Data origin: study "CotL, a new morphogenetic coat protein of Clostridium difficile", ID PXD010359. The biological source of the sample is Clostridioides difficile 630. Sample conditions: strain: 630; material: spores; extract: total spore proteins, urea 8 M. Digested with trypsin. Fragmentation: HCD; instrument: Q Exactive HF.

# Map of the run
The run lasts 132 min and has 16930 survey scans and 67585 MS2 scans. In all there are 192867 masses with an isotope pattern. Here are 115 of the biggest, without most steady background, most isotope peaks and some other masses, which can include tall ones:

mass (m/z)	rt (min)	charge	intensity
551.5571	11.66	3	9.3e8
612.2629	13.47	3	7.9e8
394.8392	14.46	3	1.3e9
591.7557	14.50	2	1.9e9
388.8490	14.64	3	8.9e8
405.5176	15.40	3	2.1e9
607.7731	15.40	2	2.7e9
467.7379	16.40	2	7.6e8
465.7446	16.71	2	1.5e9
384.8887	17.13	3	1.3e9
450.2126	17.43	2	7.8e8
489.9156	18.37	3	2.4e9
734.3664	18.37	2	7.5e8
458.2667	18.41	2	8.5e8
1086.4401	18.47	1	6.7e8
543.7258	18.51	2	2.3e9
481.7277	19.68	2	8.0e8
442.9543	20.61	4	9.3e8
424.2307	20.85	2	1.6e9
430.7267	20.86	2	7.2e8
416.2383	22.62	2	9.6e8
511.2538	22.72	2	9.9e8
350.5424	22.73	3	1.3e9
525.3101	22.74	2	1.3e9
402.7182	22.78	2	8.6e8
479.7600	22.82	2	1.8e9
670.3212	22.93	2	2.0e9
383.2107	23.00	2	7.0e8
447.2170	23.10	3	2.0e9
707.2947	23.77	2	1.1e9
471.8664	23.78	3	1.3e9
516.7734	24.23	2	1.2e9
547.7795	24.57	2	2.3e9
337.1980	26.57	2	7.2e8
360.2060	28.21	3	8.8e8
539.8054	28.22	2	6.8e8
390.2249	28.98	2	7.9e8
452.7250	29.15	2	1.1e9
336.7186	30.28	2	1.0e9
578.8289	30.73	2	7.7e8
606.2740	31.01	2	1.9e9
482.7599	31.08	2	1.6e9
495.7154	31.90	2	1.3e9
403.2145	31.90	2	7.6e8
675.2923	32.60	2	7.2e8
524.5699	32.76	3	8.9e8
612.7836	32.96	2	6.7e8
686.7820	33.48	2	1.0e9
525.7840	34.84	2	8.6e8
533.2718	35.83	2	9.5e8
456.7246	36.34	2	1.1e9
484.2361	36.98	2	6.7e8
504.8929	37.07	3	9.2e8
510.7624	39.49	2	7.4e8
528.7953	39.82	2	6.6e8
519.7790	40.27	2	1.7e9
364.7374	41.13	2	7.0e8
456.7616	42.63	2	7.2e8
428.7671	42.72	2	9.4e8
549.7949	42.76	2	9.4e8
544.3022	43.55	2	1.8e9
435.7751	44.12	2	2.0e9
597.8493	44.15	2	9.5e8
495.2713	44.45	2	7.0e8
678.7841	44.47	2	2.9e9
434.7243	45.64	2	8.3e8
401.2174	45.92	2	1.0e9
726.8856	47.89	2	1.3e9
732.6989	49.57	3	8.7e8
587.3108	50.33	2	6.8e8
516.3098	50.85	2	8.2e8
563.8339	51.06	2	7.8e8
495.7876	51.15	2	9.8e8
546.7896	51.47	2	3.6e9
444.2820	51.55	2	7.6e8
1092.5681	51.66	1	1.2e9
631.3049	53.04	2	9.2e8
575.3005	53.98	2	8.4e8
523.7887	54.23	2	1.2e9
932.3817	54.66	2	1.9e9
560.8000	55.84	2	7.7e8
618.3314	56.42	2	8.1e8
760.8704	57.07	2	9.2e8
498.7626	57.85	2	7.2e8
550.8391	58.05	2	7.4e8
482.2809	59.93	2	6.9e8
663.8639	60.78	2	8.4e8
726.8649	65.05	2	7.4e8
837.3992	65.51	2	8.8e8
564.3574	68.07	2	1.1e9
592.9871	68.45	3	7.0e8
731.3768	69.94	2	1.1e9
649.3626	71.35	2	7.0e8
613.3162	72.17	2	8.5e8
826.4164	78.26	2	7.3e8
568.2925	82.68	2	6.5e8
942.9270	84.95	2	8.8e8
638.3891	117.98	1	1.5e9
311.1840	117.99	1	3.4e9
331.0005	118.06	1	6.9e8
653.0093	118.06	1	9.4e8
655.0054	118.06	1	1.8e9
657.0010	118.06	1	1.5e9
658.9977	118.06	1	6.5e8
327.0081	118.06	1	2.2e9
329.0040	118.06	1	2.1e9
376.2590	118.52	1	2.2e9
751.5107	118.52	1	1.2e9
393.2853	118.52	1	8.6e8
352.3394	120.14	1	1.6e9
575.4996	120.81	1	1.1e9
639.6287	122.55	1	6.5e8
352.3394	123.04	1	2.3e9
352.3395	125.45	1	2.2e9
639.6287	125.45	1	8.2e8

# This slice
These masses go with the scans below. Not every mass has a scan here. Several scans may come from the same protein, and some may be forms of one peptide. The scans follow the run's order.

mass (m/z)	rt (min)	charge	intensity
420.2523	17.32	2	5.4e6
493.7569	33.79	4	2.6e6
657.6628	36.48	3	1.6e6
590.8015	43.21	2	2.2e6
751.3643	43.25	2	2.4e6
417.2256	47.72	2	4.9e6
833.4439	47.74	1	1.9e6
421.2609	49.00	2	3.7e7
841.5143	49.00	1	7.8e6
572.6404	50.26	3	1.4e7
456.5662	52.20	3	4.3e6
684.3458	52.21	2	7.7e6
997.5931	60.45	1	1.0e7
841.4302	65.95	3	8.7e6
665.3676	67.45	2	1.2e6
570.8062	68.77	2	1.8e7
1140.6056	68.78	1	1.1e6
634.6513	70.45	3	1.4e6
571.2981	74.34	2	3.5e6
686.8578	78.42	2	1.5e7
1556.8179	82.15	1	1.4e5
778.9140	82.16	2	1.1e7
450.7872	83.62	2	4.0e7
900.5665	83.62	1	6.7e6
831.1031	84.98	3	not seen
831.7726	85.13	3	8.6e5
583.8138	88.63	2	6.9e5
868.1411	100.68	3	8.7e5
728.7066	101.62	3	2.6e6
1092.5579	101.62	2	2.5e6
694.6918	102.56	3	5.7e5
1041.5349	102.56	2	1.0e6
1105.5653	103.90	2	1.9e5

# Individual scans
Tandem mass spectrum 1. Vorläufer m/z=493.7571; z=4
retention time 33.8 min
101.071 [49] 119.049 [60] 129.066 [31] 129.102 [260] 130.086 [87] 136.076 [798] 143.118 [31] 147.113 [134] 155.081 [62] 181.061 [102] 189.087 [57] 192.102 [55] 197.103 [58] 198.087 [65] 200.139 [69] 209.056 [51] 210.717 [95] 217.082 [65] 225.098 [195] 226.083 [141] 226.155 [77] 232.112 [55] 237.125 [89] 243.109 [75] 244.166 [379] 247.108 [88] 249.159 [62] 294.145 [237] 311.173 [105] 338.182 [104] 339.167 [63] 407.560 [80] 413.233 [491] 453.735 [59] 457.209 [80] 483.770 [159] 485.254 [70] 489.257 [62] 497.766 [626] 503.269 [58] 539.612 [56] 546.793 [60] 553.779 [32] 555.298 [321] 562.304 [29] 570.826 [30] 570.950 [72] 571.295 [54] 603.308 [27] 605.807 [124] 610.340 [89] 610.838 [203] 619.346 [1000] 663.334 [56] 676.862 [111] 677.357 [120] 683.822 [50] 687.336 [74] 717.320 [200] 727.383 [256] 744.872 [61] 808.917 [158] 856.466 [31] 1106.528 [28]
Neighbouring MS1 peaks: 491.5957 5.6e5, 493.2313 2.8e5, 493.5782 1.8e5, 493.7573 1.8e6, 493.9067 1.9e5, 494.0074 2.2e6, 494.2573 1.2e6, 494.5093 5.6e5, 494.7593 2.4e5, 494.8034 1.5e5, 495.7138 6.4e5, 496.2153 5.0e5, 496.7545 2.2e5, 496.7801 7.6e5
Fragment ions: y1 at 147.113; y2 at 244.166; y7 at 856.466; y9++ at 570.826; y10++ at 619.346; y10+++ at 413.233; y11++ at 676.862; y12++ at 727.383; y12+++ at 485.254; y13++ at 808.917; y13+++ at 539.612; b2 at 243.109; y1-H2O at 129.102; y1-NH3 at 130.086; y2-H2O at 226.155; y9-NH3++ at 562.304; y10-H2O++ at 610.340; y10-NH3++ at 610.838; b2-H2O at 225.098; b2-NH3 at 226.083; b3-H2O at 338.182; b3-NH3 at 339.167; b6-H2O at 717.320; a1 at 101.071; prec-H2O++++ at 489.257; internal TD-CO at 189.087; internal TD at 217.082; Imm-Y at 136.076
Ranked matches:
1) QNIYTDPQRPMRVEPK (99%)
From: Bifunctional carbon monoxide dehydrogenase/acetyl-CoA synthase, delta subunit (CD630_07260, Q189S0)

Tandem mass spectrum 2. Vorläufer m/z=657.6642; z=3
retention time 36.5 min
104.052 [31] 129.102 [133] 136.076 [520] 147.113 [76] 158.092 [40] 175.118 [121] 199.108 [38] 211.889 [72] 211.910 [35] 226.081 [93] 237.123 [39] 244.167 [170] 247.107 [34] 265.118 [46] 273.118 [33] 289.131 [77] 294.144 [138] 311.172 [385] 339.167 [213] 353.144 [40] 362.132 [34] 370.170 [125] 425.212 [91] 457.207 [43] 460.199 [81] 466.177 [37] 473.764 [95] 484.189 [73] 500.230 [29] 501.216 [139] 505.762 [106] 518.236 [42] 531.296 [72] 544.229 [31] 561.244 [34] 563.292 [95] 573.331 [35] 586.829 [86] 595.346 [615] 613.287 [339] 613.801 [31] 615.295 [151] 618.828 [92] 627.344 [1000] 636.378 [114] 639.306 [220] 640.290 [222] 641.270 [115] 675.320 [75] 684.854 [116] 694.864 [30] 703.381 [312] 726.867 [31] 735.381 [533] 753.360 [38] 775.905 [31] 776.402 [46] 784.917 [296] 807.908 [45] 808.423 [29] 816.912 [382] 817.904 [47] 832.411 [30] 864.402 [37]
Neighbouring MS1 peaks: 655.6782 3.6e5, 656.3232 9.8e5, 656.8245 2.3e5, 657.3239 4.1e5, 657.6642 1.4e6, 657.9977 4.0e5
Fragment ions: y1 at 147.113; y2 at 244.167; y10++ at 627.344; y11++ at 684.854; y12++ at 735.381; y13++ at 816.912; b2 at 226.081; b3 at 339.167; b14++ at 864.402; y1-H2O at 129.102; y10-CH4SO++ at 595.346; y10-NH3++ at 618.828; y12-CH4SO++ at 703.381; y12-NH3++ at 726.867; y13-CH4SO++ at 784.917; y13-H2O++ at 807.908; a3 at 311.172; internal YT-CO at 237.123; internal YT-H2O at 247.107; internal YT at 265.118; Imm-M at 104.052; Imm-Y at 136.076
Ranked matches:
1) (-17.03)-QNIYTDPQRPM(+15.99)RVEPK (90%)
From: Bifunctional carbon monoxide dehydrogenase/acetyl-CoA synthase, delta subunit (CD630_07260, Q189S0)

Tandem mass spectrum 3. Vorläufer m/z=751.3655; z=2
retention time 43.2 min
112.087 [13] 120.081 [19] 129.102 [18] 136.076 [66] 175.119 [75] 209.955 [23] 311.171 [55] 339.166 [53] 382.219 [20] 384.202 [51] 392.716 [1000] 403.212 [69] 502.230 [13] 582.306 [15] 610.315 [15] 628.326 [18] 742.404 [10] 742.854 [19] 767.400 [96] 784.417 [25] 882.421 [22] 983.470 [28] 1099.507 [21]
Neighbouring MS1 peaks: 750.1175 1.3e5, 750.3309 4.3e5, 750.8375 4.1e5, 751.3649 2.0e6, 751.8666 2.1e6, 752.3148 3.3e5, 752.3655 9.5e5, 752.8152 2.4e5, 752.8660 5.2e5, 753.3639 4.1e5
Fragment ions: y1 at 175.119; y3 at 403.212; y6 at 784.417; y6++ at 392.716; b3 at 339.166; b4 at 502.230; b9 at 1099.507; y6-NH3 at 767.400; y6-NH3++ at 384.202; y7-NH3 at 882.421; y8-NH3 at 983.470; a3 at 311.171; prec-NH3++ at 742.854; internal PQR at 382.219; internal PQRPM at 610.315; Imm-R-NH3 at 112.087; Imm-Y at 136.076
Ranked matches:
1) (-17.03)-QNIYTDPQRPMR (90%)
From: Bifunctional carbon monoxide dehydrogenase/acetyl-CoA synthase, delta subunit (CD630_07260, Q189S0)

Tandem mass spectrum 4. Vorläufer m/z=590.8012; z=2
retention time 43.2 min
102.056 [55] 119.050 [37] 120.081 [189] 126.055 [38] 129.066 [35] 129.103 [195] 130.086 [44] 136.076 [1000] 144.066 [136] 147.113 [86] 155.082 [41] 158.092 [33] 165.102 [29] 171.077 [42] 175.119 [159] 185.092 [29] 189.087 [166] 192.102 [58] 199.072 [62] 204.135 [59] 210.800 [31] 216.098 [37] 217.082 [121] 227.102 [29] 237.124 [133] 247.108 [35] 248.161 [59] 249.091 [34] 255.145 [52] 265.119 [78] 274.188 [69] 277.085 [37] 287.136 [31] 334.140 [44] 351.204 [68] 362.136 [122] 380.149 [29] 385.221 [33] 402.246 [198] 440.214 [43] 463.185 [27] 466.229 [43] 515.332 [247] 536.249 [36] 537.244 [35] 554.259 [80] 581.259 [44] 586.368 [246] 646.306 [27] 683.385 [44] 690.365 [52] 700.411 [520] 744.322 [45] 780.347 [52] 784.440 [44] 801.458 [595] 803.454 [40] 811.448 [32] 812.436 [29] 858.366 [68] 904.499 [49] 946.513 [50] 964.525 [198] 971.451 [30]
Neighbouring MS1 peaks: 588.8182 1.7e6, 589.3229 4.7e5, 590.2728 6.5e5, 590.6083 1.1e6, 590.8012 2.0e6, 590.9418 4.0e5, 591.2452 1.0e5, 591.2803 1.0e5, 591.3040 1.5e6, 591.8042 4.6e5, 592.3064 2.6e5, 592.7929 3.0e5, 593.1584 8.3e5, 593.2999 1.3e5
Fragment ions: y1 at 175.119; y2 at 274.188; y3 at 402.246; y4 at 515.332; y5 at 586.368; y6 at 700.411; y7 at 801.458; y8 at 964.525; b2 at 217.082; b3 at 380.149; y1-NH3 at 158.092; y3-NH3 at 385.221; y6-NH3 at 683.385; y8-H2O at 946.513; b2-H2O at 199.072; b3-H2O at 362.136; b4-H2O at 463.185; a2 at 189.087; internal TN at 216.098; internal TY-CO at 237.124; internal TY-H2O at 247.108; internal TY at 265.119; internal TNA at 287.136; Imm-Y at 136.076
Ranked matches:
1) DTYTNAIQVR (99%)
From: Bifunctional carbon monoxide dehydrogenase/acetyl-CoA synthase, delta subunit (CD630_07260, Q189S0)

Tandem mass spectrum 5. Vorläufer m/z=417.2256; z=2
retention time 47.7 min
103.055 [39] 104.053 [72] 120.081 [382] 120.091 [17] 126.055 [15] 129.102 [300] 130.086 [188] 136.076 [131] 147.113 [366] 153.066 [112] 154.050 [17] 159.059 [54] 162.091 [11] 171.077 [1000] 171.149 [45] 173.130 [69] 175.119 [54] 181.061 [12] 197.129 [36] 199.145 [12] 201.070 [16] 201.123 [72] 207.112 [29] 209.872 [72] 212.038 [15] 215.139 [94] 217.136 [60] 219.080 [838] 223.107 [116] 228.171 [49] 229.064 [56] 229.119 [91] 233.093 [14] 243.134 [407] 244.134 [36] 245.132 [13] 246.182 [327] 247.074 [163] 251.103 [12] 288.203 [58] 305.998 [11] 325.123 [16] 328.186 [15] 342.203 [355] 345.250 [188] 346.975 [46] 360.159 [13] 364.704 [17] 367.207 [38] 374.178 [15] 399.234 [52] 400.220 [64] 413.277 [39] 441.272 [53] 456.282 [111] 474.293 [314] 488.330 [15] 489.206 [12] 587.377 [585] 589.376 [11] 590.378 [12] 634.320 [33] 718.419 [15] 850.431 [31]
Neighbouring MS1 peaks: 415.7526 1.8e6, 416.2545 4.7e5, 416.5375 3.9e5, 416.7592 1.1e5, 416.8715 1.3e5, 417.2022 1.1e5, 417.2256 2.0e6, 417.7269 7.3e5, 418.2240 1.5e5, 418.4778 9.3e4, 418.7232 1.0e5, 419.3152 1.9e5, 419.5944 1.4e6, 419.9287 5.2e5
Fragment ions: y1 at 147.113; y2 at 246.182; y3 at 345.250; y4 at 474.293; y5 at 587.377; y6 at 718.419; b2 at 247.074; b3 at 360.159; b4 at 489.206; y1-H2O at 129.102; y1-NH3 at 130.086; y2-H2O at 228.171; y4-H2O at 456.282; b2-H2O at 229.064; a2 at 219.080; internal VV-CO at 171.149; internal VV at 199.145; internal EV-CO at 201.123; internal IE-CO at 215.139; internal MI-CO at 217.136; internal EV at 229.119; internal IE at 243.134; internal MI at 245.132; internal EVV at 328.186; internal IEV at 342.203; internal MIE at 374.178; internal IEVV at 441.272; Imm-M at 104.053
Ranked matches:
1) DMIEVVK (99%)
From: Bifunctional carbon monoxide dehydrogenase/acetyl-CoA synthase, delta subunit (CD630_07260, Q189S0)

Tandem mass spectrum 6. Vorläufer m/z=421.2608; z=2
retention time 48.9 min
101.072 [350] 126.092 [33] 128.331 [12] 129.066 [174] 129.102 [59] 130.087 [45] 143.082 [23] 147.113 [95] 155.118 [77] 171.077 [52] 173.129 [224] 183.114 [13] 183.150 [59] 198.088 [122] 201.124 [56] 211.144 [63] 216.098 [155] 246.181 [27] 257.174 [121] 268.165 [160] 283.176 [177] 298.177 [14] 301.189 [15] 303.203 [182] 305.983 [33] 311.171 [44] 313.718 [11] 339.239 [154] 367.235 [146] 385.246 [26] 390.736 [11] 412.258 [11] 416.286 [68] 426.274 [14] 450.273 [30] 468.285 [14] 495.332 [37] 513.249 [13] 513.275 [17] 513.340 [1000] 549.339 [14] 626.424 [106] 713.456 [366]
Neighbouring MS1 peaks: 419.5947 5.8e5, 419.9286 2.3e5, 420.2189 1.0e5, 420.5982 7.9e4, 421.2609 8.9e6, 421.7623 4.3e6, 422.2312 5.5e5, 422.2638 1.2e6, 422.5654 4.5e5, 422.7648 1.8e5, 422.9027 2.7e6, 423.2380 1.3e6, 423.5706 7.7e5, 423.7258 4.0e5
Fragment ions: y1 at 147.113; y2 at 246.181; y3 at 303.203; y4 at 416.286; y5 at 513.340; y5++ at 257.174; y6 at 626.424; y6++ at 313.718; y7 at 713.456; b2 at 129.066; b3 at 216.098; y1-H2O at 129.102; y1-NH3 at 130.087; b3-H2O at 198.088; b4-H2O at 311.171; a2 at 101.072; prec-H2O++ at 412.258; internal SL-CO at 173.129; internal SL-H2O at 183.114; internal LP-CO at 183.150; internal SL at 201.124; internal LP at 211.144; internal PLG at 268.165; internal SLP at 298.177; internal PLGV at 367.235
Ranked matches:
1) GASLPLGVK (99%)
From: Bifunctional carbon monoxide dehydrogenase/acetyl-CoA synthase, delta subunit (CD630_07260, Q189S0)

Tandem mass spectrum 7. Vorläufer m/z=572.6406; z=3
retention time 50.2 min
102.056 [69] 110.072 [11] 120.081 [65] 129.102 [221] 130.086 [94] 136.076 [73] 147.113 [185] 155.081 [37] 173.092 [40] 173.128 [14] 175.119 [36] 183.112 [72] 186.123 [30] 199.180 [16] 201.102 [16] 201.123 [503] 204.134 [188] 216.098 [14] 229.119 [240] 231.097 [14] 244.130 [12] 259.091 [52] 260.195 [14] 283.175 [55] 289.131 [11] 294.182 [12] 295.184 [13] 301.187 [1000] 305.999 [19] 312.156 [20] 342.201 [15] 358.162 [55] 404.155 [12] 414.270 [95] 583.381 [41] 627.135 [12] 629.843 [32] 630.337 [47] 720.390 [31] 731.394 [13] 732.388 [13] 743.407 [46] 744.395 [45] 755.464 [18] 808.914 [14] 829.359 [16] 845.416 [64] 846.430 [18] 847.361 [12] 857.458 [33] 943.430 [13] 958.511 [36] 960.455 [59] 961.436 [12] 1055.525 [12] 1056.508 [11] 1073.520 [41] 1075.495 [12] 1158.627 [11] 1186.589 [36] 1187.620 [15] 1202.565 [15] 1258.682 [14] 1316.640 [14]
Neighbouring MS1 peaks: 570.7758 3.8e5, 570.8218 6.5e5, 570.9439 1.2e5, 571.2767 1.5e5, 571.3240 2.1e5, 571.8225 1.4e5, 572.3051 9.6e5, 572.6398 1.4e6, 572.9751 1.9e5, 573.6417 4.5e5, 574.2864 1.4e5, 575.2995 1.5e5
Fragment ions: y1 at 147.113; y2 at 204.134; y3 at 301.187; y4 at 414.270; y7 at 755.464; y11 at 1258.682; y11++ at 629.843; b2 at 229.119; b3 at 358.162; b8 at 960.455; y1-H2O at 129.102; y1-NH3 at 130.086; y2-H2O at 186.123; y3-H2O at 283.175; b8-NH3 at 943.430; a2 at 201.123; internal PG at 155.081; internal TN at 216.098; internal EE-CO at 231.097; internal KD at 244.130; internal EE at 259.091; internal C(+57.02)K at 289.131; internal DLI at 342.201; Imm-E at 102.056
Ranked matches:
1) VEEVTNC(+57.02)KDLIIPGK picked at isotope +1 (50%)
2) VEEVTN(+0.98)C(+57.02)KDLIIPGK (45%)
The extra dalton could be deamidation or an isotope peak.
From: Bifunctional carbon monoxide dehydrogenase/acetyl-CoA synthase, delta subunit (CD630_07260, Q189S0)

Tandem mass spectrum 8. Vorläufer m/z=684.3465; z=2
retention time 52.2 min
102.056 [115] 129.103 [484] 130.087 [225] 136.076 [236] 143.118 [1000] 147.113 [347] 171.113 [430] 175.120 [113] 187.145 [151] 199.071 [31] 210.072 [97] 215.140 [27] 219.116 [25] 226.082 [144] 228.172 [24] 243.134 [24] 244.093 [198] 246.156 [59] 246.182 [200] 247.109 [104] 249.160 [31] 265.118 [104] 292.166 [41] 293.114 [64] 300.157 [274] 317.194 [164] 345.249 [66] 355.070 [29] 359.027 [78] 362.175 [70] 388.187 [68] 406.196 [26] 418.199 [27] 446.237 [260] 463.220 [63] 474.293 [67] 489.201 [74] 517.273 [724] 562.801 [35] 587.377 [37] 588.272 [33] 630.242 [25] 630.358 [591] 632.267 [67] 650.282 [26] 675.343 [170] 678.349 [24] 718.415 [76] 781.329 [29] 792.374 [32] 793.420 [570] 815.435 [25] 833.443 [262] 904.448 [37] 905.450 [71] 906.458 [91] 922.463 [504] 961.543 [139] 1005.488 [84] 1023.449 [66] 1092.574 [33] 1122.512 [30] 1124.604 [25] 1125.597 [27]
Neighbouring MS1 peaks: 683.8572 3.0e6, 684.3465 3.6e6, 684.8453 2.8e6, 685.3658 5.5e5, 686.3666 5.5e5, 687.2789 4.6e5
Against scan 5, the neutral mass is about 534.24 Da heavier. Shared peaks include scan 5's y1, y2, y3, y4, y5 and y6. Shifted by that mass: that scan's b2 to 781.329 (b6 here), b4 to 1023.449 (b8 here).
Fragment ions: y1 at 147.113; y2 at 246.182; y3 at 345.249; y4 at 474.293; y5 at 587.377; y6 at 718.415; y7 at 833.443; y8 at 961.543; y9 at 1124.604; y9++ at 562.801; b2 at 244.093; b5 at 650.282; b6 at 781.329; b8 at 1023.449; b9 at 1122.512; y1-H2O at 129.103; y1-NH3 at 130.087; y2-H2O at 228.172; y7-H2O at 815.435; b2-H2O at 226.082; b5-H2O at 632.267; a1 at 102.056; prec-H2O++ at 675.343; internal DMIE at 489.201; Imm-Y at 136.076; y9 isotope at 1125.597
Ranked matches:
1) ENYKDMIEVVK (99%)
From: Bifunctional carbon monoxide dehydrogenase/acetyl-CoA synthase, delta subunit (CD630_07260, Q189S0)

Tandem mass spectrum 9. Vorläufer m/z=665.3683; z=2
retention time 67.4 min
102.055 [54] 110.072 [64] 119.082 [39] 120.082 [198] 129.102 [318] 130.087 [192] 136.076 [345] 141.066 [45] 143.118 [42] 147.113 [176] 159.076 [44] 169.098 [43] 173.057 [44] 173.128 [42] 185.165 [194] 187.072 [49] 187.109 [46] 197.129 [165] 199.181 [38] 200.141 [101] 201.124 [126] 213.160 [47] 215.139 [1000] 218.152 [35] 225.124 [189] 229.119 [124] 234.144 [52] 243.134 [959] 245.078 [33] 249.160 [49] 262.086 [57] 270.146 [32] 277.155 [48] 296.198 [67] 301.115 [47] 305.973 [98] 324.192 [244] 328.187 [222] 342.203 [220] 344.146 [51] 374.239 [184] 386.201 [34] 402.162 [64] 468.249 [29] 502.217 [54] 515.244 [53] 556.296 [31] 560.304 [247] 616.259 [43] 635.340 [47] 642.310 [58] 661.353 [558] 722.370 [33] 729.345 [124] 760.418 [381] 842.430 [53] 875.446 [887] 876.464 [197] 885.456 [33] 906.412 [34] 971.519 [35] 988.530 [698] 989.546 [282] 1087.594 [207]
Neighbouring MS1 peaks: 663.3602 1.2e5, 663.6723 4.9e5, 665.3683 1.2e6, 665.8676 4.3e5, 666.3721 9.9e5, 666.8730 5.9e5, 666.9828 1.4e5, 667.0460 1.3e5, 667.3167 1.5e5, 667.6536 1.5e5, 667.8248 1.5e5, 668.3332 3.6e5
Fragment ions: y1 at 147.113; y3 at 374.239; y5 at 560.304; y6 at 661.353; y7 at 760.418; y8 at 875.446; y9 at 988.530; y10 at 1087.594; b2 at 243.134; b3 at 342.203; y1-H2O at 129.102; y1-NH3 at 130.087; b2-H2O at 225.124; b3-H2O at 324.192; a1 at 102.055; a2 at 215.139; internal TG-H2O at 141.066; internal TG at 159.076; internal VT-CO at 173.128; internal LV-CO at 185.165; internal GE at 187.072; internal VT at 201.124; internal LV at 213.160; internal LD at 229.119; internal GEN at 301.115; internal VLD at 328.187; internal TGEN at 402.162
Ranked matches:
1) ELVLDVTGENIK (99%)
From: Bifunctional carbon monoxide dehydrogenase/acetyl-CoA synthase, delta subunit (CD630_07260, Q189S0)

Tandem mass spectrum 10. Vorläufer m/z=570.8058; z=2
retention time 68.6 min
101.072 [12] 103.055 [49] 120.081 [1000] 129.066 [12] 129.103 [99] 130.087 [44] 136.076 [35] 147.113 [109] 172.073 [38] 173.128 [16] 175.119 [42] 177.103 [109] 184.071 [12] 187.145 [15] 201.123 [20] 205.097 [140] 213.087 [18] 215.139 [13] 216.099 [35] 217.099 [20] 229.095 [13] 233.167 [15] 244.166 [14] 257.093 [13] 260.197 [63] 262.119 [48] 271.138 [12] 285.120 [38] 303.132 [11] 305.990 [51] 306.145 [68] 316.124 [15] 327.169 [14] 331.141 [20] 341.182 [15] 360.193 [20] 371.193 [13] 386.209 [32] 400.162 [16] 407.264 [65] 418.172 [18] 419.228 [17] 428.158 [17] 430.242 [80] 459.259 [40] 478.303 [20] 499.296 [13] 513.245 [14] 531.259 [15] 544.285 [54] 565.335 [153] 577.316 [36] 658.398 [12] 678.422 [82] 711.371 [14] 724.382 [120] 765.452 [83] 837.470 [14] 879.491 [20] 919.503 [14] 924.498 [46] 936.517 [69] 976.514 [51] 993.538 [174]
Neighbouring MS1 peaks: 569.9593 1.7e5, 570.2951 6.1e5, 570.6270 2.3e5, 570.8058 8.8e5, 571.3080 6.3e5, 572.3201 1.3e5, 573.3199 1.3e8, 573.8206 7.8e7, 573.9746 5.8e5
Fragment ions: y1 at 147.113; y2 at 260.197; y3 at 407.264; y4 at 478.303; y5 at 565.335; y6 at 678.422; y7 at 765.452; y8 at 879.491; y9 at 936.517; y10 at 993.538; b2 at 205.097; b3 at 262.119; y1-H2O at 129.103; y1-NH3 at 130.087; y10-NH3 at 976.514; a2 at 177.103; internal GN at 172.073; internal SI-CO at 173.128; internal SI at 201.123; internal GGN at 229.095; internal SAF at 306.145; internal GGNS at 316.124; internal ISAF at 419.228; Imm-F at 120.081
Ranked matches:
1) FGGNSISAFIK (99%)
From: Bifunctional carbon monoxide dehydrogenase/acetyl-CoA synthase, delta subunit (CD630_07260, Q189S0)

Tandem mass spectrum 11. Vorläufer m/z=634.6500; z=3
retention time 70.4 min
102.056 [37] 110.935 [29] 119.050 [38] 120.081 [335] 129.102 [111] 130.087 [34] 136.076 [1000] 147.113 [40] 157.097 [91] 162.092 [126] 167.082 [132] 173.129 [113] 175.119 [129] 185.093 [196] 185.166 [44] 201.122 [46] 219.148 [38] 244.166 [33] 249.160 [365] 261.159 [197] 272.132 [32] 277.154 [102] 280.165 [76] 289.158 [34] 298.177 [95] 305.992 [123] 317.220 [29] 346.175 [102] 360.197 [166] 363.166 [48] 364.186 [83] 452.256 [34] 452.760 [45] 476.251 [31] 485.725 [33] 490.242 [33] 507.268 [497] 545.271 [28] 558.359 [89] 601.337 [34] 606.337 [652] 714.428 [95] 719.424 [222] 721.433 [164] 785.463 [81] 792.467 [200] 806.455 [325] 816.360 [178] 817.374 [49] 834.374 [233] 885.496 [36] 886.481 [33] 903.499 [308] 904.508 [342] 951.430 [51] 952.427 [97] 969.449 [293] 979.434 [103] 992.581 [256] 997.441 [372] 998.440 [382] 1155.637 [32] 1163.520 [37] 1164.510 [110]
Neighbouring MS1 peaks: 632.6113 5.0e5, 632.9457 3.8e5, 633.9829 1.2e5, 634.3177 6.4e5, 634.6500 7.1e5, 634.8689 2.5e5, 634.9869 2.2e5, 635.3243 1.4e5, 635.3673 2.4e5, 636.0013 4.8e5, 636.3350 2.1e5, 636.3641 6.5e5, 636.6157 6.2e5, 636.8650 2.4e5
Fragment ions: y1 at 175.119; y2 at 289.158; y3 at 360.197; y4 at 507.268; y5 at 606.337; y6 at 719.424; y7 at 806.455; y8 at 903.499; y8++ at 452.256; b7 at 834.374; b8 at 997.441; y2-NH3 at 272.132; y4-NH3 at 490.242; y8-H2O at 885.496; y8-NH3 at 886.481; b7-H2O at 816.360; b8-H2O at 979.434; b10-H2O at 1163.520; b10-NH3 at 1164.510; a1 at 102.056; a8 at 969.449; internal PS-CO at 157.097; internal PS-H2O at 167.082; internal SI-CO at 173.129; internal PS at 185.093; internal SI at 201.122; internal PSI-H2O at 280.165; internal PSI at 298.177; Imm-F at 120.081; Imm-Y at 136.076; y8++ isotope at 452.760; y8 isotope at 904.508; b8 isotope at 998.440
Ranked matches:
1) EQDRTFGYPSIVFANR picked at isotope +2 (99%)
From: Bifunctional carbon monoxide dehydrogenase/acetyl-CoA synthase, delta subunit (CD630_07260, Q189S0)

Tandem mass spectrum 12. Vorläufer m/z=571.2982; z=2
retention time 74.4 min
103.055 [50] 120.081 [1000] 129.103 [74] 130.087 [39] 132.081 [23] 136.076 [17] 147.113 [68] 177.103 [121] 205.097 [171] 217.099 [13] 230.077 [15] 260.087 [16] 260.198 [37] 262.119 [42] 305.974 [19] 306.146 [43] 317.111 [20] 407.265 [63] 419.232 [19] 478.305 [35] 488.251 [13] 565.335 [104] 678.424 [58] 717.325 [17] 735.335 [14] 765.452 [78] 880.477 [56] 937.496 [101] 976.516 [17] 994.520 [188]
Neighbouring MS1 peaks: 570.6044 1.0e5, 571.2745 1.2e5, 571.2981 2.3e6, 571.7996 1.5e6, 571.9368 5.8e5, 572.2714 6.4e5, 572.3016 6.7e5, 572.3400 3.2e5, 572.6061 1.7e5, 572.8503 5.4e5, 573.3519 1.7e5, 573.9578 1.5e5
Against scan 10, the neutral mass is about 0.98 Da heavier. The peaks in common include that scan's b3, y1, y2, y3, y4, y5, y6 and y7. Moved by the same mass: scan 10's y8 to 880.477, y9 to 937.496, y10 to 994.520.
Fragment ions: y1 at 147.113; y2 at 260.198; y3 at 407.265; y4 at 478.305; y5 at 565.335; y6 at 678.424; y7 at 765.452; y8 at 880.477; y9 at 937.496; y10 at 994.520; b2 at 205.097; b3 at 262.119; b8 at 735.335; y1-H2O at 129.103; y1-NH3 at 130.087; y10-H2O at 976.516; b8-H2O at 717.325; a2 at 177.103; internal GGN(+0.98) at 230.077; internal GN(+0.98)S at 260.087; internal SAF at 306.146; internal GGN(+0.98)S at 317.111; internal ISAF at 419.232; Imm-F at 120.081
Ranked matches:
1) FGGN(+0.98)SISAFIK (99%)
From: Bifunctional carbon monoxide dehydrogenase/acetyl-CoA synthase, delta subunit (CD630_07260, Q189S0)

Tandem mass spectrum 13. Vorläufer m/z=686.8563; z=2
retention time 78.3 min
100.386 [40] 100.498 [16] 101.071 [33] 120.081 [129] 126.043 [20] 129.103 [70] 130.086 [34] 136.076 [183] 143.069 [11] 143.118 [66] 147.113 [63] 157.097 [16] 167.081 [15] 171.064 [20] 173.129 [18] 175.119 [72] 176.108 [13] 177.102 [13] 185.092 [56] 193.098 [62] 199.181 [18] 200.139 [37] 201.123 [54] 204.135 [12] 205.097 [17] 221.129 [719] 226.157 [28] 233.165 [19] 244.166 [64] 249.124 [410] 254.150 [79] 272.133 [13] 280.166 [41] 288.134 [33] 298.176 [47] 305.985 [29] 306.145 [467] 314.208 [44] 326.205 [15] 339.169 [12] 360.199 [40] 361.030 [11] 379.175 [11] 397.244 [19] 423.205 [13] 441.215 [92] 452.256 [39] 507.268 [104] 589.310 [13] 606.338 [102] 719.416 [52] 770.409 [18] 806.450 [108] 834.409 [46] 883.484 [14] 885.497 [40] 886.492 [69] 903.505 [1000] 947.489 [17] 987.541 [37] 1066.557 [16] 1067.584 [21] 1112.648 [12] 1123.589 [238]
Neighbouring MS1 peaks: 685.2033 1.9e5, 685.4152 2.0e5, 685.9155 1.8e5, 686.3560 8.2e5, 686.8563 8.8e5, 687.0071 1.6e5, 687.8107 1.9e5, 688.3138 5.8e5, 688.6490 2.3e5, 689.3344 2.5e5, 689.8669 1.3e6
Fragment ions: y1 at 175.119; y3 at 360.199; y4 at 507.268; y5 at 606.338; y6 at 719.416; y7 at 806.450; y8 at 903.505; y8++ at 452.256; y10 at 1123.589; b2 at 249.124; b3 at 306.145; y2-NH3 at 272.133; y5-NH3 at 589.310; y8-H2O at 885.497; b3-H2O at 288.134; a2 at 221.129; internal PS-CO at 157.097; internal PS-H2O at 167.081; internal SI-CO at 173.129; internal FG-CO at 177.102; internal PS at 185.092; internal SI at 201.123; internal FG at 205.097; internal PSI-H2O at 280.166; internal PSI at 298.176; internal PSIV at 397.244; Imm-F at 120.081; Imm-Y at 136.076
Ranked matches:
1) TFGYPSIVFANR picked at isotope +1 (99%)
From: Bifunctional carbon monoxide dehydrogenase/acetyl-CoA synthase, delta subunit (CD630_07260, Q189S0)

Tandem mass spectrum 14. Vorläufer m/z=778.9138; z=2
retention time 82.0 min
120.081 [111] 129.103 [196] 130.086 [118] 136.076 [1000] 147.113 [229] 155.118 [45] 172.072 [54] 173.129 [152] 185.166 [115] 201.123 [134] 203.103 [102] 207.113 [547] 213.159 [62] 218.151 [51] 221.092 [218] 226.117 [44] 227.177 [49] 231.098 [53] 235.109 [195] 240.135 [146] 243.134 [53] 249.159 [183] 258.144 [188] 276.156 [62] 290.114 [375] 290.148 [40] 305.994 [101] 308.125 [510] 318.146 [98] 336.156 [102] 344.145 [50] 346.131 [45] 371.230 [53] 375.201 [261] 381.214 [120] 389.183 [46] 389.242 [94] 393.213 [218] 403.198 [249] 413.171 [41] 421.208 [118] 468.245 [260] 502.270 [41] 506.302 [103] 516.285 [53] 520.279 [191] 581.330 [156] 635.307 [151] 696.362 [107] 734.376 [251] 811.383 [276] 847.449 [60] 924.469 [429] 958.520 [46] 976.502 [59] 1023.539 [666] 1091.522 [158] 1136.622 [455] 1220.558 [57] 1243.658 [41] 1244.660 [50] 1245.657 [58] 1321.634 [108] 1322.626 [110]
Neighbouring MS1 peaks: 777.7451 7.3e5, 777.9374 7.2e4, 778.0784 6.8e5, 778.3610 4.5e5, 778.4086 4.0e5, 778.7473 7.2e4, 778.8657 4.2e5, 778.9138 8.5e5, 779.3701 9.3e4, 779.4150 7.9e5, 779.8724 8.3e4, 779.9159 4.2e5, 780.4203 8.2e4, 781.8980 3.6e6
Fragment ions: y1 at 147.113; y2 at 218.151; y3 at 381.214; y4 at 468.245; y5 at 581.330; y6 at 696.362; y7 at 811.383; y8 at 924.469; y9 at 1023.539; y10 at 1136.622; b2 at 221.092; b3 at 308.125; b4 at 421.208; b9 at 976.502; y1-H2O at 129.103; y1-NH3 at 130.086; y2-NH3 at 201.123; b3-H2O at 290.114; b4-H2O at 403.198; b5-H2O at 516.285; a4 at 393.213; internal IV-CO at 185.166; internal YA-CO at 207.113; internal IV at 213.159; internal II at 227.177; internal YA at 235.109; internal GSI-H2O at 240.135; internal GSI at 258.144; internal IDD at 344.145; internal GSII at 371.230; Imm-Y at 136.076
Ranked matches:
1) YGSIIVIDDISYAK (99%)
From: Bifunctional carbon monoxide dehydrogenase/acetyl-CoA synthase, delta subunit (CD630_07260, Q189S0)

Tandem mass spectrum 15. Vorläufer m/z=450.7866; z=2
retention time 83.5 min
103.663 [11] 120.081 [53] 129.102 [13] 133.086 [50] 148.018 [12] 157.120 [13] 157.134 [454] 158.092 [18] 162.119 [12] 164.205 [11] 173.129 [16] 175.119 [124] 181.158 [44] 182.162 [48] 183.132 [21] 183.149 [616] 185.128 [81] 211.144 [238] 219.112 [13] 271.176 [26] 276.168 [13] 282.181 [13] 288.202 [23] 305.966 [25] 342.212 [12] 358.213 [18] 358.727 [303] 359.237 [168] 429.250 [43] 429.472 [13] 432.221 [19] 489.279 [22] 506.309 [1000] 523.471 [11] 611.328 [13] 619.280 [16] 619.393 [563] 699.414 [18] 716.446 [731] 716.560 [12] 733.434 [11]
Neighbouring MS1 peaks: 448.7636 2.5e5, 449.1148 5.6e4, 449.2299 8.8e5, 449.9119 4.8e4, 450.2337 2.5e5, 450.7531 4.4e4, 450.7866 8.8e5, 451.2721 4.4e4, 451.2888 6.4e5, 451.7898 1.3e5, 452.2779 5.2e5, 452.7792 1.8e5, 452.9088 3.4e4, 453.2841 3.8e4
Fragment ions: y1 at 175.119; y2 at 288.202; y3 at 359.237; y4 at 506.309; y5 at 619.393; y6 at 716.446; y6++ at 358.727; b2 at 185.128; b3 at 282.181; y1-NH3 at 158.092; y2-NH3 at 271.176; y3-NH3 at 342.212; y4-NH3 at 489.279; y6-NH3 at 699.414; a2 at 157.134; internal LP-CO at 183.149; internal LP at 211.144; internal FA at 219.112; internal PLF at 358.213; internal PLFA at 429.250; Imm-F at 120.081
Ranked matches:
1) ALPLFALR (99%)
From: Bifunctional carbon monoxide dehydrogenase/acetyl-CoA synthase, delta subunit (CD630_07260, Q189S0)

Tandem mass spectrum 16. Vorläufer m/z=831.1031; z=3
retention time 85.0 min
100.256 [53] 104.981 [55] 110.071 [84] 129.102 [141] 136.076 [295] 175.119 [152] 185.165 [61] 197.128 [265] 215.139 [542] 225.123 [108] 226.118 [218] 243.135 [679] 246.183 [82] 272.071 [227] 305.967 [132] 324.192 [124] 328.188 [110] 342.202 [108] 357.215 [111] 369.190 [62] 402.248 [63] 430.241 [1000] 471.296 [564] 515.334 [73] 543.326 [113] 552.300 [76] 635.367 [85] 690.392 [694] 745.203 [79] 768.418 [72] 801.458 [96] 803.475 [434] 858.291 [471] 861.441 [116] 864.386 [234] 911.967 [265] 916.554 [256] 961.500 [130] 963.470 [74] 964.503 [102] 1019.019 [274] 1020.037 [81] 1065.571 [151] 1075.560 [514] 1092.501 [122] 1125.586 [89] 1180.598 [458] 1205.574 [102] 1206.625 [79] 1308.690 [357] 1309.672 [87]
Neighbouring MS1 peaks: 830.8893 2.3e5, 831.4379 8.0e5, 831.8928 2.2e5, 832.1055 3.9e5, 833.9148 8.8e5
Relative to scan 9, this peptide measures about 1161.57 Da heavier. The peaks in common include that scan's b2 and b3. Moved by the same mass: scan 9's y1 to 1308.690 (y11 here).
Fragment ions: y1 at 175.119; y3 at 402.248; y4 at 515.334; y7 at 801.458; y9 at 1065.571; y10 at 1180.598; y11 at 1308.690; y13++ at 768.418; y15++ at 861.441; y16++ at 911.967; y17++ at 961.500; y18++ at 1019.019; y19++ at 1075.560; b2 at 243.135; b3 at 342.202; b2-H2O at 225.123; b3-H2O at 324.192; b5-H2O at 552.300; a2 at 215.139; internal VLD at 328.188; internal IKD at 357.215; Imm-Y at 136.076
Ranked matches:
1) ELVLDVTGENIKDTYTNAIQVR (99%)
From: Bifunctional carbon monoxide dehydrogenase/acetyl-CoA synthase, delta subunit (CD630_07260, Q189S0)

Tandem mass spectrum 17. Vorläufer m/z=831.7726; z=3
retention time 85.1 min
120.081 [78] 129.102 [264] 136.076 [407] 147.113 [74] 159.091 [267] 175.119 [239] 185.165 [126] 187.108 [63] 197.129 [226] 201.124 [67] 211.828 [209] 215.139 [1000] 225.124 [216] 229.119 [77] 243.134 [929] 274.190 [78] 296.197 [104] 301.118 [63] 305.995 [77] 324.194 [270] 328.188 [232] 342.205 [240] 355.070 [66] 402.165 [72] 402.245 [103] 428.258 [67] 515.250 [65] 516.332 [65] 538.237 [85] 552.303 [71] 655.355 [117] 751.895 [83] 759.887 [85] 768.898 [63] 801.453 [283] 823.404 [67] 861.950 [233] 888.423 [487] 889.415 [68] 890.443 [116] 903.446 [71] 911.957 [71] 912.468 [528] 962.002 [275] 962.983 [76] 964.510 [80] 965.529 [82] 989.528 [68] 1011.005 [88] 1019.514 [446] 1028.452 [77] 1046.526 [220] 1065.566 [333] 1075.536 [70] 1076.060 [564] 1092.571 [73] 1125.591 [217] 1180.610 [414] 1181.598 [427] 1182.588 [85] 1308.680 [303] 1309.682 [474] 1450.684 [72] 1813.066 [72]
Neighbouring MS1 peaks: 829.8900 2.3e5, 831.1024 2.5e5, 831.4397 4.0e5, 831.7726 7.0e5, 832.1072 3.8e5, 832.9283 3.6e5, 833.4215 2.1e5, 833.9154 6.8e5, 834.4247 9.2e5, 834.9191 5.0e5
Fragment ions: y1 at 175.119; y2 at 274.190; y3 at 402.245; y7 at 801.453; y8 at 964.510; y9 at 1065.566; y10 at 1180.610; y11 at 1308.680; y13++ at 768.898; y15++ at 861.950; y16++ at 912.468; y17++ at 962.002; y18++ at 1019.514; y19++ at 1076.060; y20++ at 1125.591; b2 at 243.134; b3 at 342.205; y13-H2O++ at 759.887; y16-H2O++ at 903.446; y18-NH3++ at 1011.005; b2-H2O at 225.124; b3-H2O at 324.194; b5-H2O at 552.303; b16-NH3++ at 888.423; a2 at 215.139; internal VT at 201.124; internal LD at 229.119; internal VLD at 328.188; Imm-Y at 136.076; y11 isotope at 1309.682
Ranked matches:
1) ELVLDVTGEN(+0.98)IKDTYTNAIQVR picked at isotope +1 (90%)
From: Bifunctional carbon monoxide dehydrogenase/acetyl-CoA synthase, delta subunit (CD630_07260, Q189S0)

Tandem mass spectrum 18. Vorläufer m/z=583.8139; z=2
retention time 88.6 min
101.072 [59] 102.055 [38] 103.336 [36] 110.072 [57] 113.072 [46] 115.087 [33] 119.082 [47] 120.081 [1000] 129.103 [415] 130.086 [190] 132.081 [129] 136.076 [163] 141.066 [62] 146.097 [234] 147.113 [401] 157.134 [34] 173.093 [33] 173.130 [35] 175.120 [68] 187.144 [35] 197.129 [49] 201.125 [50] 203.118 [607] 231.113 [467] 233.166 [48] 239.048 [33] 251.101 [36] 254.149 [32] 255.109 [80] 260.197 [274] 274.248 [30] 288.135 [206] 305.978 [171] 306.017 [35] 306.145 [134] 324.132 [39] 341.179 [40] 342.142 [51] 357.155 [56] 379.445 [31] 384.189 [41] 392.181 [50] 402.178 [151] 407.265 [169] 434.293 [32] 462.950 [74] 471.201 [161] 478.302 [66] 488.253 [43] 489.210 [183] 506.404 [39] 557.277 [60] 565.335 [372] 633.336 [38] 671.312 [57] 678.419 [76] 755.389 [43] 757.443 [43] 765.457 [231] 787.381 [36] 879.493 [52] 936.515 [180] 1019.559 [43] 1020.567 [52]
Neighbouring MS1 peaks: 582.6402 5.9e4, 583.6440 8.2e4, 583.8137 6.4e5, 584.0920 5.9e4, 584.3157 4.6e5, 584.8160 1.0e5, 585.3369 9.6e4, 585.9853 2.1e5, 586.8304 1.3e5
Against scan 10, the neutral mass is about 26.02 Da heavier. Recurring here: scan 10's y2, y3, y4, y5, y6, y7, y8 and y9. Moved by the same mass: scan 10's b2 to 231.113, b3 to 288.135.
Fragment ions: y1 at 147.113; y2 at 260.197; y3 at 407.265; y4 at 478.302; y5 at 565.335; y6 at 678.419; y7 at 765.457; y8 at 879.493; y9 at 936.515; b2 at 231.113; b3 at 288.135; b4 at 402.178; b5 at 489.210; y1-H2O at 129.103; y1-NH3 at 130.086; b5-H2O at 471.201; b7-H2O at 671.312; a1 at 146.097; a2 at 203.118; internal SI-CO at 173.130; internal SI at 201.125; internal SAF at 306.145; Imm-F at 120.081
Ranked matches:
1) (+26.02)-FGGNSISAFIK (80%)
From: Bifunctional carbon monoxide dehydrogenase/acetyl-CoA synthase, delta subunit (CD630_07260, Q189S0), if the peptide is right

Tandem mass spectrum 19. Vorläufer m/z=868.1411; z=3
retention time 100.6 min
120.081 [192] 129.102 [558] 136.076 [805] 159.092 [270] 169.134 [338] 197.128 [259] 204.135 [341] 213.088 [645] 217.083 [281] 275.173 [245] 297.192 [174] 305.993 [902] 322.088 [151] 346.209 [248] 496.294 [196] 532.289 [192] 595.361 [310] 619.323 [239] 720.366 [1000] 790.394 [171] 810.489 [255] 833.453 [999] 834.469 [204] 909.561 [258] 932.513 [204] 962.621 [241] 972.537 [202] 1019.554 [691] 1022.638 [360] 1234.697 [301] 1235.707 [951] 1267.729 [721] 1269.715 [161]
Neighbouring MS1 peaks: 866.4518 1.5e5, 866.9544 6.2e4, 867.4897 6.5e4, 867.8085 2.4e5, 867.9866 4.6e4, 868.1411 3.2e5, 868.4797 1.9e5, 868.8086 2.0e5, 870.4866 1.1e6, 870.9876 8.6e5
Fragment ions: y2 at 204.135; y3 at 275.173; y4 at 346.209; y5 at 532.289; y6 at 619.323; y7 at 720.366; y8 at 833.453; y9 at 932.513; y10 at 1019.554; y16++ at 790.394; b7 at 810.489; b8 at 909.561; b9 at 1022.638; y1-H2O at 129.102; b3-H2O at 297.192; internal VP-CO at 169.134; internal VP at 197.128; internal PD at 213.088; internal PVWL at 496.294; internal PVWLV at 595.361; Imm-Y at 136.076; Imm-W at 159.092
Ranked matches:
1) SKVPVWLVIPDAGGYSVLTSWAAGK picked at isotope +1 (99%)
From: Bifunctional carbon monoxide dehydrogenase/acetyl-CoA synthase, delta subunit (CD630_07260, Q189S0)

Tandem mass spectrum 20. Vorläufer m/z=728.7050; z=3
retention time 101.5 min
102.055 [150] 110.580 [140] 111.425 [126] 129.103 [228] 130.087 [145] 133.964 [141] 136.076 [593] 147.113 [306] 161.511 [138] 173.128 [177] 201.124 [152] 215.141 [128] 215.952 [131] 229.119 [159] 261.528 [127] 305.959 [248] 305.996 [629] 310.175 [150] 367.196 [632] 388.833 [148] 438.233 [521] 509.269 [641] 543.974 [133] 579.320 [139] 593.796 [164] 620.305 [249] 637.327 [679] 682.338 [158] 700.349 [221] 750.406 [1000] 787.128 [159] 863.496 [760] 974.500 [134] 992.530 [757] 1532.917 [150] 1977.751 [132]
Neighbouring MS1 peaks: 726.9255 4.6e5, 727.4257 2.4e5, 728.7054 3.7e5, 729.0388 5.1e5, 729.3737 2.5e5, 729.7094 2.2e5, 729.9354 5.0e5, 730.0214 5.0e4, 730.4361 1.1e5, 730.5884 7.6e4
Fragment ions: y1 at 147.113; y2 at 310.175; y3 at 367.196; y4 at 438.233; y5 at 509.269; y6 at 637.327; y7 at 750.406; y8 at 863.496; y9 at 992.530; b7 at 700.349; y1-H2O at 129.103; y1-NH3 at 130.087; y6-NH3 at 620.305; b7-H2O at 682.338; internal SL-CO at 173.128; internal SL at 201.124; internal VE at 229.119; Imm-E at 102.055; Imm-Y at 136.076
Ranked matches:
1) AGSLEELYETVELIQAAGYK (99%)
From: Bifunctional carbon monoxide dehydrogenase/acetyl-CoA synthase, delta subunit (CD630_07260, Q189S0)

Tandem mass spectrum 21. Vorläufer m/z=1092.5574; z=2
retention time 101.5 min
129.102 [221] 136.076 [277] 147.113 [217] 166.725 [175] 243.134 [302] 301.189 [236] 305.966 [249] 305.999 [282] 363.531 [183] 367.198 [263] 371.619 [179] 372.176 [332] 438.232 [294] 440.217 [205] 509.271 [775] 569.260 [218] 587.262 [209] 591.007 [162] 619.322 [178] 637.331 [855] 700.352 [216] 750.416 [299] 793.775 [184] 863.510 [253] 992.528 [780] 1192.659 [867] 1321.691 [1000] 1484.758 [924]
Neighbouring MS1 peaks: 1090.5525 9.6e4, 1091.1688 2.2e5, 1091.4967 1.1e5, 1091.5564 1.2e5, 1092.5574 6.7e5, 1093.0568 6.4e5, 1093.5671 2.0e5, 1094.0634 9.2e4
Same neutral mass as scan 20, in a different charge state and at about the same time. Shared peaks include that scan's y1, y3, y4, y5, y6, y7, y8 and y9.
Fragment ions: y1 at 147.113; y3 at 367.198; y4 at 438.232; y5 at 509.271; y6 at 637.331; y7 at 750.416; y8 at 863.510; y9 at 992.528; y11 at 1192.659; y12 at 1321.691; y13 at 1484.758; b6 at 587.262; b7 at 700.352; y1-H2O at 129.102; b5-H2O at 440.217; b6-H2O at 569.260; internal LE at 243.134; internal LEE at 372.176; Imm-Y at 136.076
Ranked matches:
1) AGSLEELYETVELIQAAGYK (99%)
From: Bifunctional carbon monoxide dehydrogenase/acetyl-CoA synthase, delta subunit (CD630_07260, Q189S0)

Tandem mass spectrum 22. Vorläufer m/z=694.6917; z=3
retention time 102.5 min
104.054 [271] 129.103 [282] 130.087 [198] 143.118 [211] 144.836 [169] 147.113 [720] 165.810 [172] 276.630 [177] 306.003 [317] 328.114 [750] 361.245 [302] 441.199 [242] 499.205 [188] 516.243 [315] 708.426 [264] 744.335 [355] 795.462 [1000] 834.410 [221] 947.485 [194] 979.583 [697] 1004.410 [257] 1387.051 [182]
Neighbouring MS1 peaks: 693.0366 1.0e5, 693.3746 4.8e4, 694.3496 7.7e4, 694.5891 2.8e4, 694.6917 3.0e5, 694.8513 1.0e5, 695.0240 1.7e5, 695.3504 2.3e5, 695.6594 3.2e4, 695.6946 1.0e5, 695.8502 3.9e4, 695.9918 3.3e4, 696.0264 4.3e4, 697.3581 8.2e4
Fragment ions: y1 at 147.113; y3 at 361.245; y6 at 708.426; y7 at 795.462; y9 at 979.583; b5 at 516.243; b7 at 744.335; b9 at 1004.410; y1-H2O at 129.103; y1-NH3 at 130.087; Imm-M at 104.054
Ranked matches:
1) LSNSNPMMEVALSSIFTIK (90%)
From: Bifunctional carbon monoxide dehydrogenase/acetyl-CoA synthase, delta subunit (CD630_07260, Q189S0)

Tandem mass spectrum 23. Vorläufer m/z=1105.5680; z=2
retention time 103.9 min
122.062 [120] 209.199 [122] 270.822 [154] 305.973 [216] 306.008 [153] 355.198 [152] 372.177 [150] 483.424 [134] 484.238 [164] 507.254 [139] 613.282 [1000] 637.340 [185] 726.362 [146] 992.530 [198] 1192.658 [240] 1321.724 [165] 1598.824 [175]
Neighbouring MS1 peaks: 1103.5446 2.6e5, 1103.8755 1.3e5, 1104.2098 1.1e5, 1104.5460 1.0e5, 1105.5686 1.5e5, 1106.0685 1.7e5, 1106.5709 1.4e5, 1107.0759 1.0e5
Fragment ions: y6 at 637.340; y9 at 992.530; y11 at 1192.658; y12 at 1321.724; b4 at 355.198; b5 at 484.238; b6 at 613.282; b7 at 726.362; internal LEE at 372.177
Ranked matches:
1) (+26.02)-AGSLEELYETVELIQAAGYK (40%)
From: Bifunctional carbon monoxide dehydrogenase/acetyl-CoA synthase, delta subunit (CD630_07260, Q189S0), if the peptide is right

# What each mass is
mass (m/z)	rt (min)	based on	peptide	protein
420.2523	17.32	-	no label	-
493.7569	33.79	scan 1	QNIYTDPQRPMRVEPK	Bifunctional carbon monoxide dehydrogenase/acetyl-CoA synthase, delta subunit (Q189S0)
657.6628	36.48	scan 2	(-17.03)-QNIYTDPQRPM(+15.99)RVEPK	Bifunctional carbon monoxide dehydrogenase/acetyl-CoA synthase, delta subunit (Q189S0)
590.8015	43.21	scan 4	DTYTNAIQVR	Bifunctional carbon monoxide dehydrogenase/acetyl-CoA synthase, delta subunit (Q189S0)
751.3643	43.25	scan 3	(-17.03)-QNIYTDPQRPMR	Bifunctional carbon monoxide dehydrogenase/acetyl-CoA synthase, delta subunit (Q189S0)
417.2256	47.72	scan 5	DMIEVVK	Bifunctional carbon monoxide dehydrogenase/acetyl-CoA synthase, delta subunit (Q189S0)
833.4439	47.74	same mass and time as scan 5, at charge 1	DMIEVVK	Bifunctional carbon monoxide dehydrogenase/acetyl-CoA synthase, delta subunit (Q189S0)
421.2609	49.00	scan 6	GASLPLGVK	Bifunctional carbon monoxide dehydrogenase/acetyl-CoA synthase, delta subunit (Q189S0)
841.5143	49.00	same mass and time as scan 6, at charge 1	GASLPLGVK	Bifunctional carbon monoxide dehydrogenase/acetyl-CoA synthase, delta subunit (Q189S0)
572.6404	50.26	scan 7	VEEVTNC(+57.02)KDLIIPGK picked at isotope +1 (uncertain)	Bifunctional carbon monoxide dehydrogenase/acetyl-CoA synthase, delta subunit (Q189S0)
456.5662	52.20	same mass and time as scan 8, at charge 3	ENYKDMIEVVK	Bifunctional carbon monoxide dehydrogenase/acetyl-CoA synthase, delta subunit (Q189S0)
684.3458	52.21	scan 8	ENYKDMIEVVK	Bifunctional carbon monoxide dehydrogenase/acetyl-CoA synthase, delta subunit (Q189S0)
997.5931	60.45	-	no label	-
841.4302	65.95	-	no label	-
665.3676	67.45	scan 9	ELVLDVTGENIK	Bifunctional carbon monoxide dehydrogenase/acetyl-CoA synthase, delta subunit (Q189S0)
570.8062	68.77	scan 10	FGGNSISAFIK	Bifunctional carbon monoxide dehydrogenase/acetyl-CoA synthase, delta subunit (Q189S0)
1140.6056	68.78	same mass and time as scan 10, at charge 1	FGGNSISAFIK	Bifunctional carbon monoxide dehydrogenase/acetyl-CoA synthase, delta subunit (Q189S0)
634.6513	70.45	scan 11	EQDRTFGYPSIVFANR picked at isotope +2	Bifunctional carbon monoxide dehydrogenase/acetyl-CoA synthase, delta subunit (Q189S0)
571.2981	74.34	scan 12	FGGN(+0.98)SISAFIK	Bifunctional carbon monoxide dehydrogenase/acetyl-CoA synthase, delta subunit (Q189S0)
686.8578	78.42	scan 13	TFGYPSIVFANR picked at isotope +1	Bifunctional carbon monoxide dehydrogenase/acetyl-CoA synthase, delta subunit (Q189S0)
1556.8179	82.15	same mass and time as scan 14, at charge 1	YGSIIVIDDISYAK	Bifunctional carbon monoxide dehydrogenase/acetyl-CoA synthase, delta subunit (Q189S0)
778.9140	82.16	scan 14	YGSIIVIDDISYAK	Bifunctional carbon monoxide dehydrogenase/acetyl-CoA synthase, delta subunit (Q189S0)
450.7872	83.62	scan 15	ALPLFALR	Bifunctional carbon monoxide dehydrogenase/acetyl-CoA synthase, delta subunit (Q189S0)
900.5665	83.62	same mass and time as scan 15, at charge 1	ALPLFALR	Bifunctional carbon monoxide dehydrogenase/acetyl-CoA synthase, delta subunit (Q189S0)
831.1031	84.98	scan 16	ELVLDVTGENIKDTYTNAIQVR	Bifunctional carbon monoxide dehydrogenase/acetyl-CoA synthase, delta subunit (Q189S0)
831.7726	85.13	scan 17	ELVLDVTGEN(+0.98)IKDTYTNAIQVR picked at isotope +1	Bifunctional carbon monoxide dehydrogenase/acetyl-CoA synthase, delta subunit (Q189S0)
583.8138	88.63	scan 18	(+26.02)-FGGNSISAFIK (uncertain)	Bifunctional carbon monoxide dehydrogenase/acetyl-CoA synthase, delta subunit (Q189S0), if the peptide is right
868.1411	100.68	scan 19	SKVPVWLVIPDAGGYSVLTSWAAGK picked at isotope +1	Bifunctional carbon monoxide dehydrogenase/acetyl-CoA synthase, delta subunit (Q189S0)
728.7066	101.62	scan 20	AGSLEELYETVELIQAAGYK	Bifunctional carbon monoxide dehydrogenase/acetyl-CoA synthase, delta subunit (Q189S0)
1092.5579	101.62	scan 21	AGSLEELYETVELIQAAGYK	Bifunctional carbon monoxide dehydrogenase/acetyl-CoA synthase, delta subunit (Q189S0)
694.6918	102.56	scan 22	LSNSNPMMEVALSSIFTIK	Bifunctional carbon monoxide dehydrogenase/acetyl-CoA synthase, delta subunit (Q189S0)
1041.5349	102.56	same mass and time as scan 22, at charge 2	LSNSNPMMEVALSSIFTIK	Bifunctional carbon monoxide dehydrogenase/acetyl-CoA synthase, delta subunit (Q189S0)
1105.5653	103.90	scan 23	(+26.02)-AGSLEELYETVELIQAAGYK (only a guess)	Bifunctional carbon monoxide dehydrogenase/acetyl-CoA synthase, delta subunit (Q189S0), if the peptide is right

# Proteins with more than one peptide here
- Scans 1, 2, 3, 4, 5, 6, 7, 8, 9, 10, 11, 12, 13, 14, 15, 16, 17, 19, 20, 21 and 22: 17 peptides of Bifunctional carbon monoxide dehydrogenase/acetyl-CoA synthase, delta subunit (CD630_07260, Q189S0). These scans cover residues 188-249, 255-327, 360-395 and 399-413 of its 455 residues. Scans 18 and 23 may belong here too.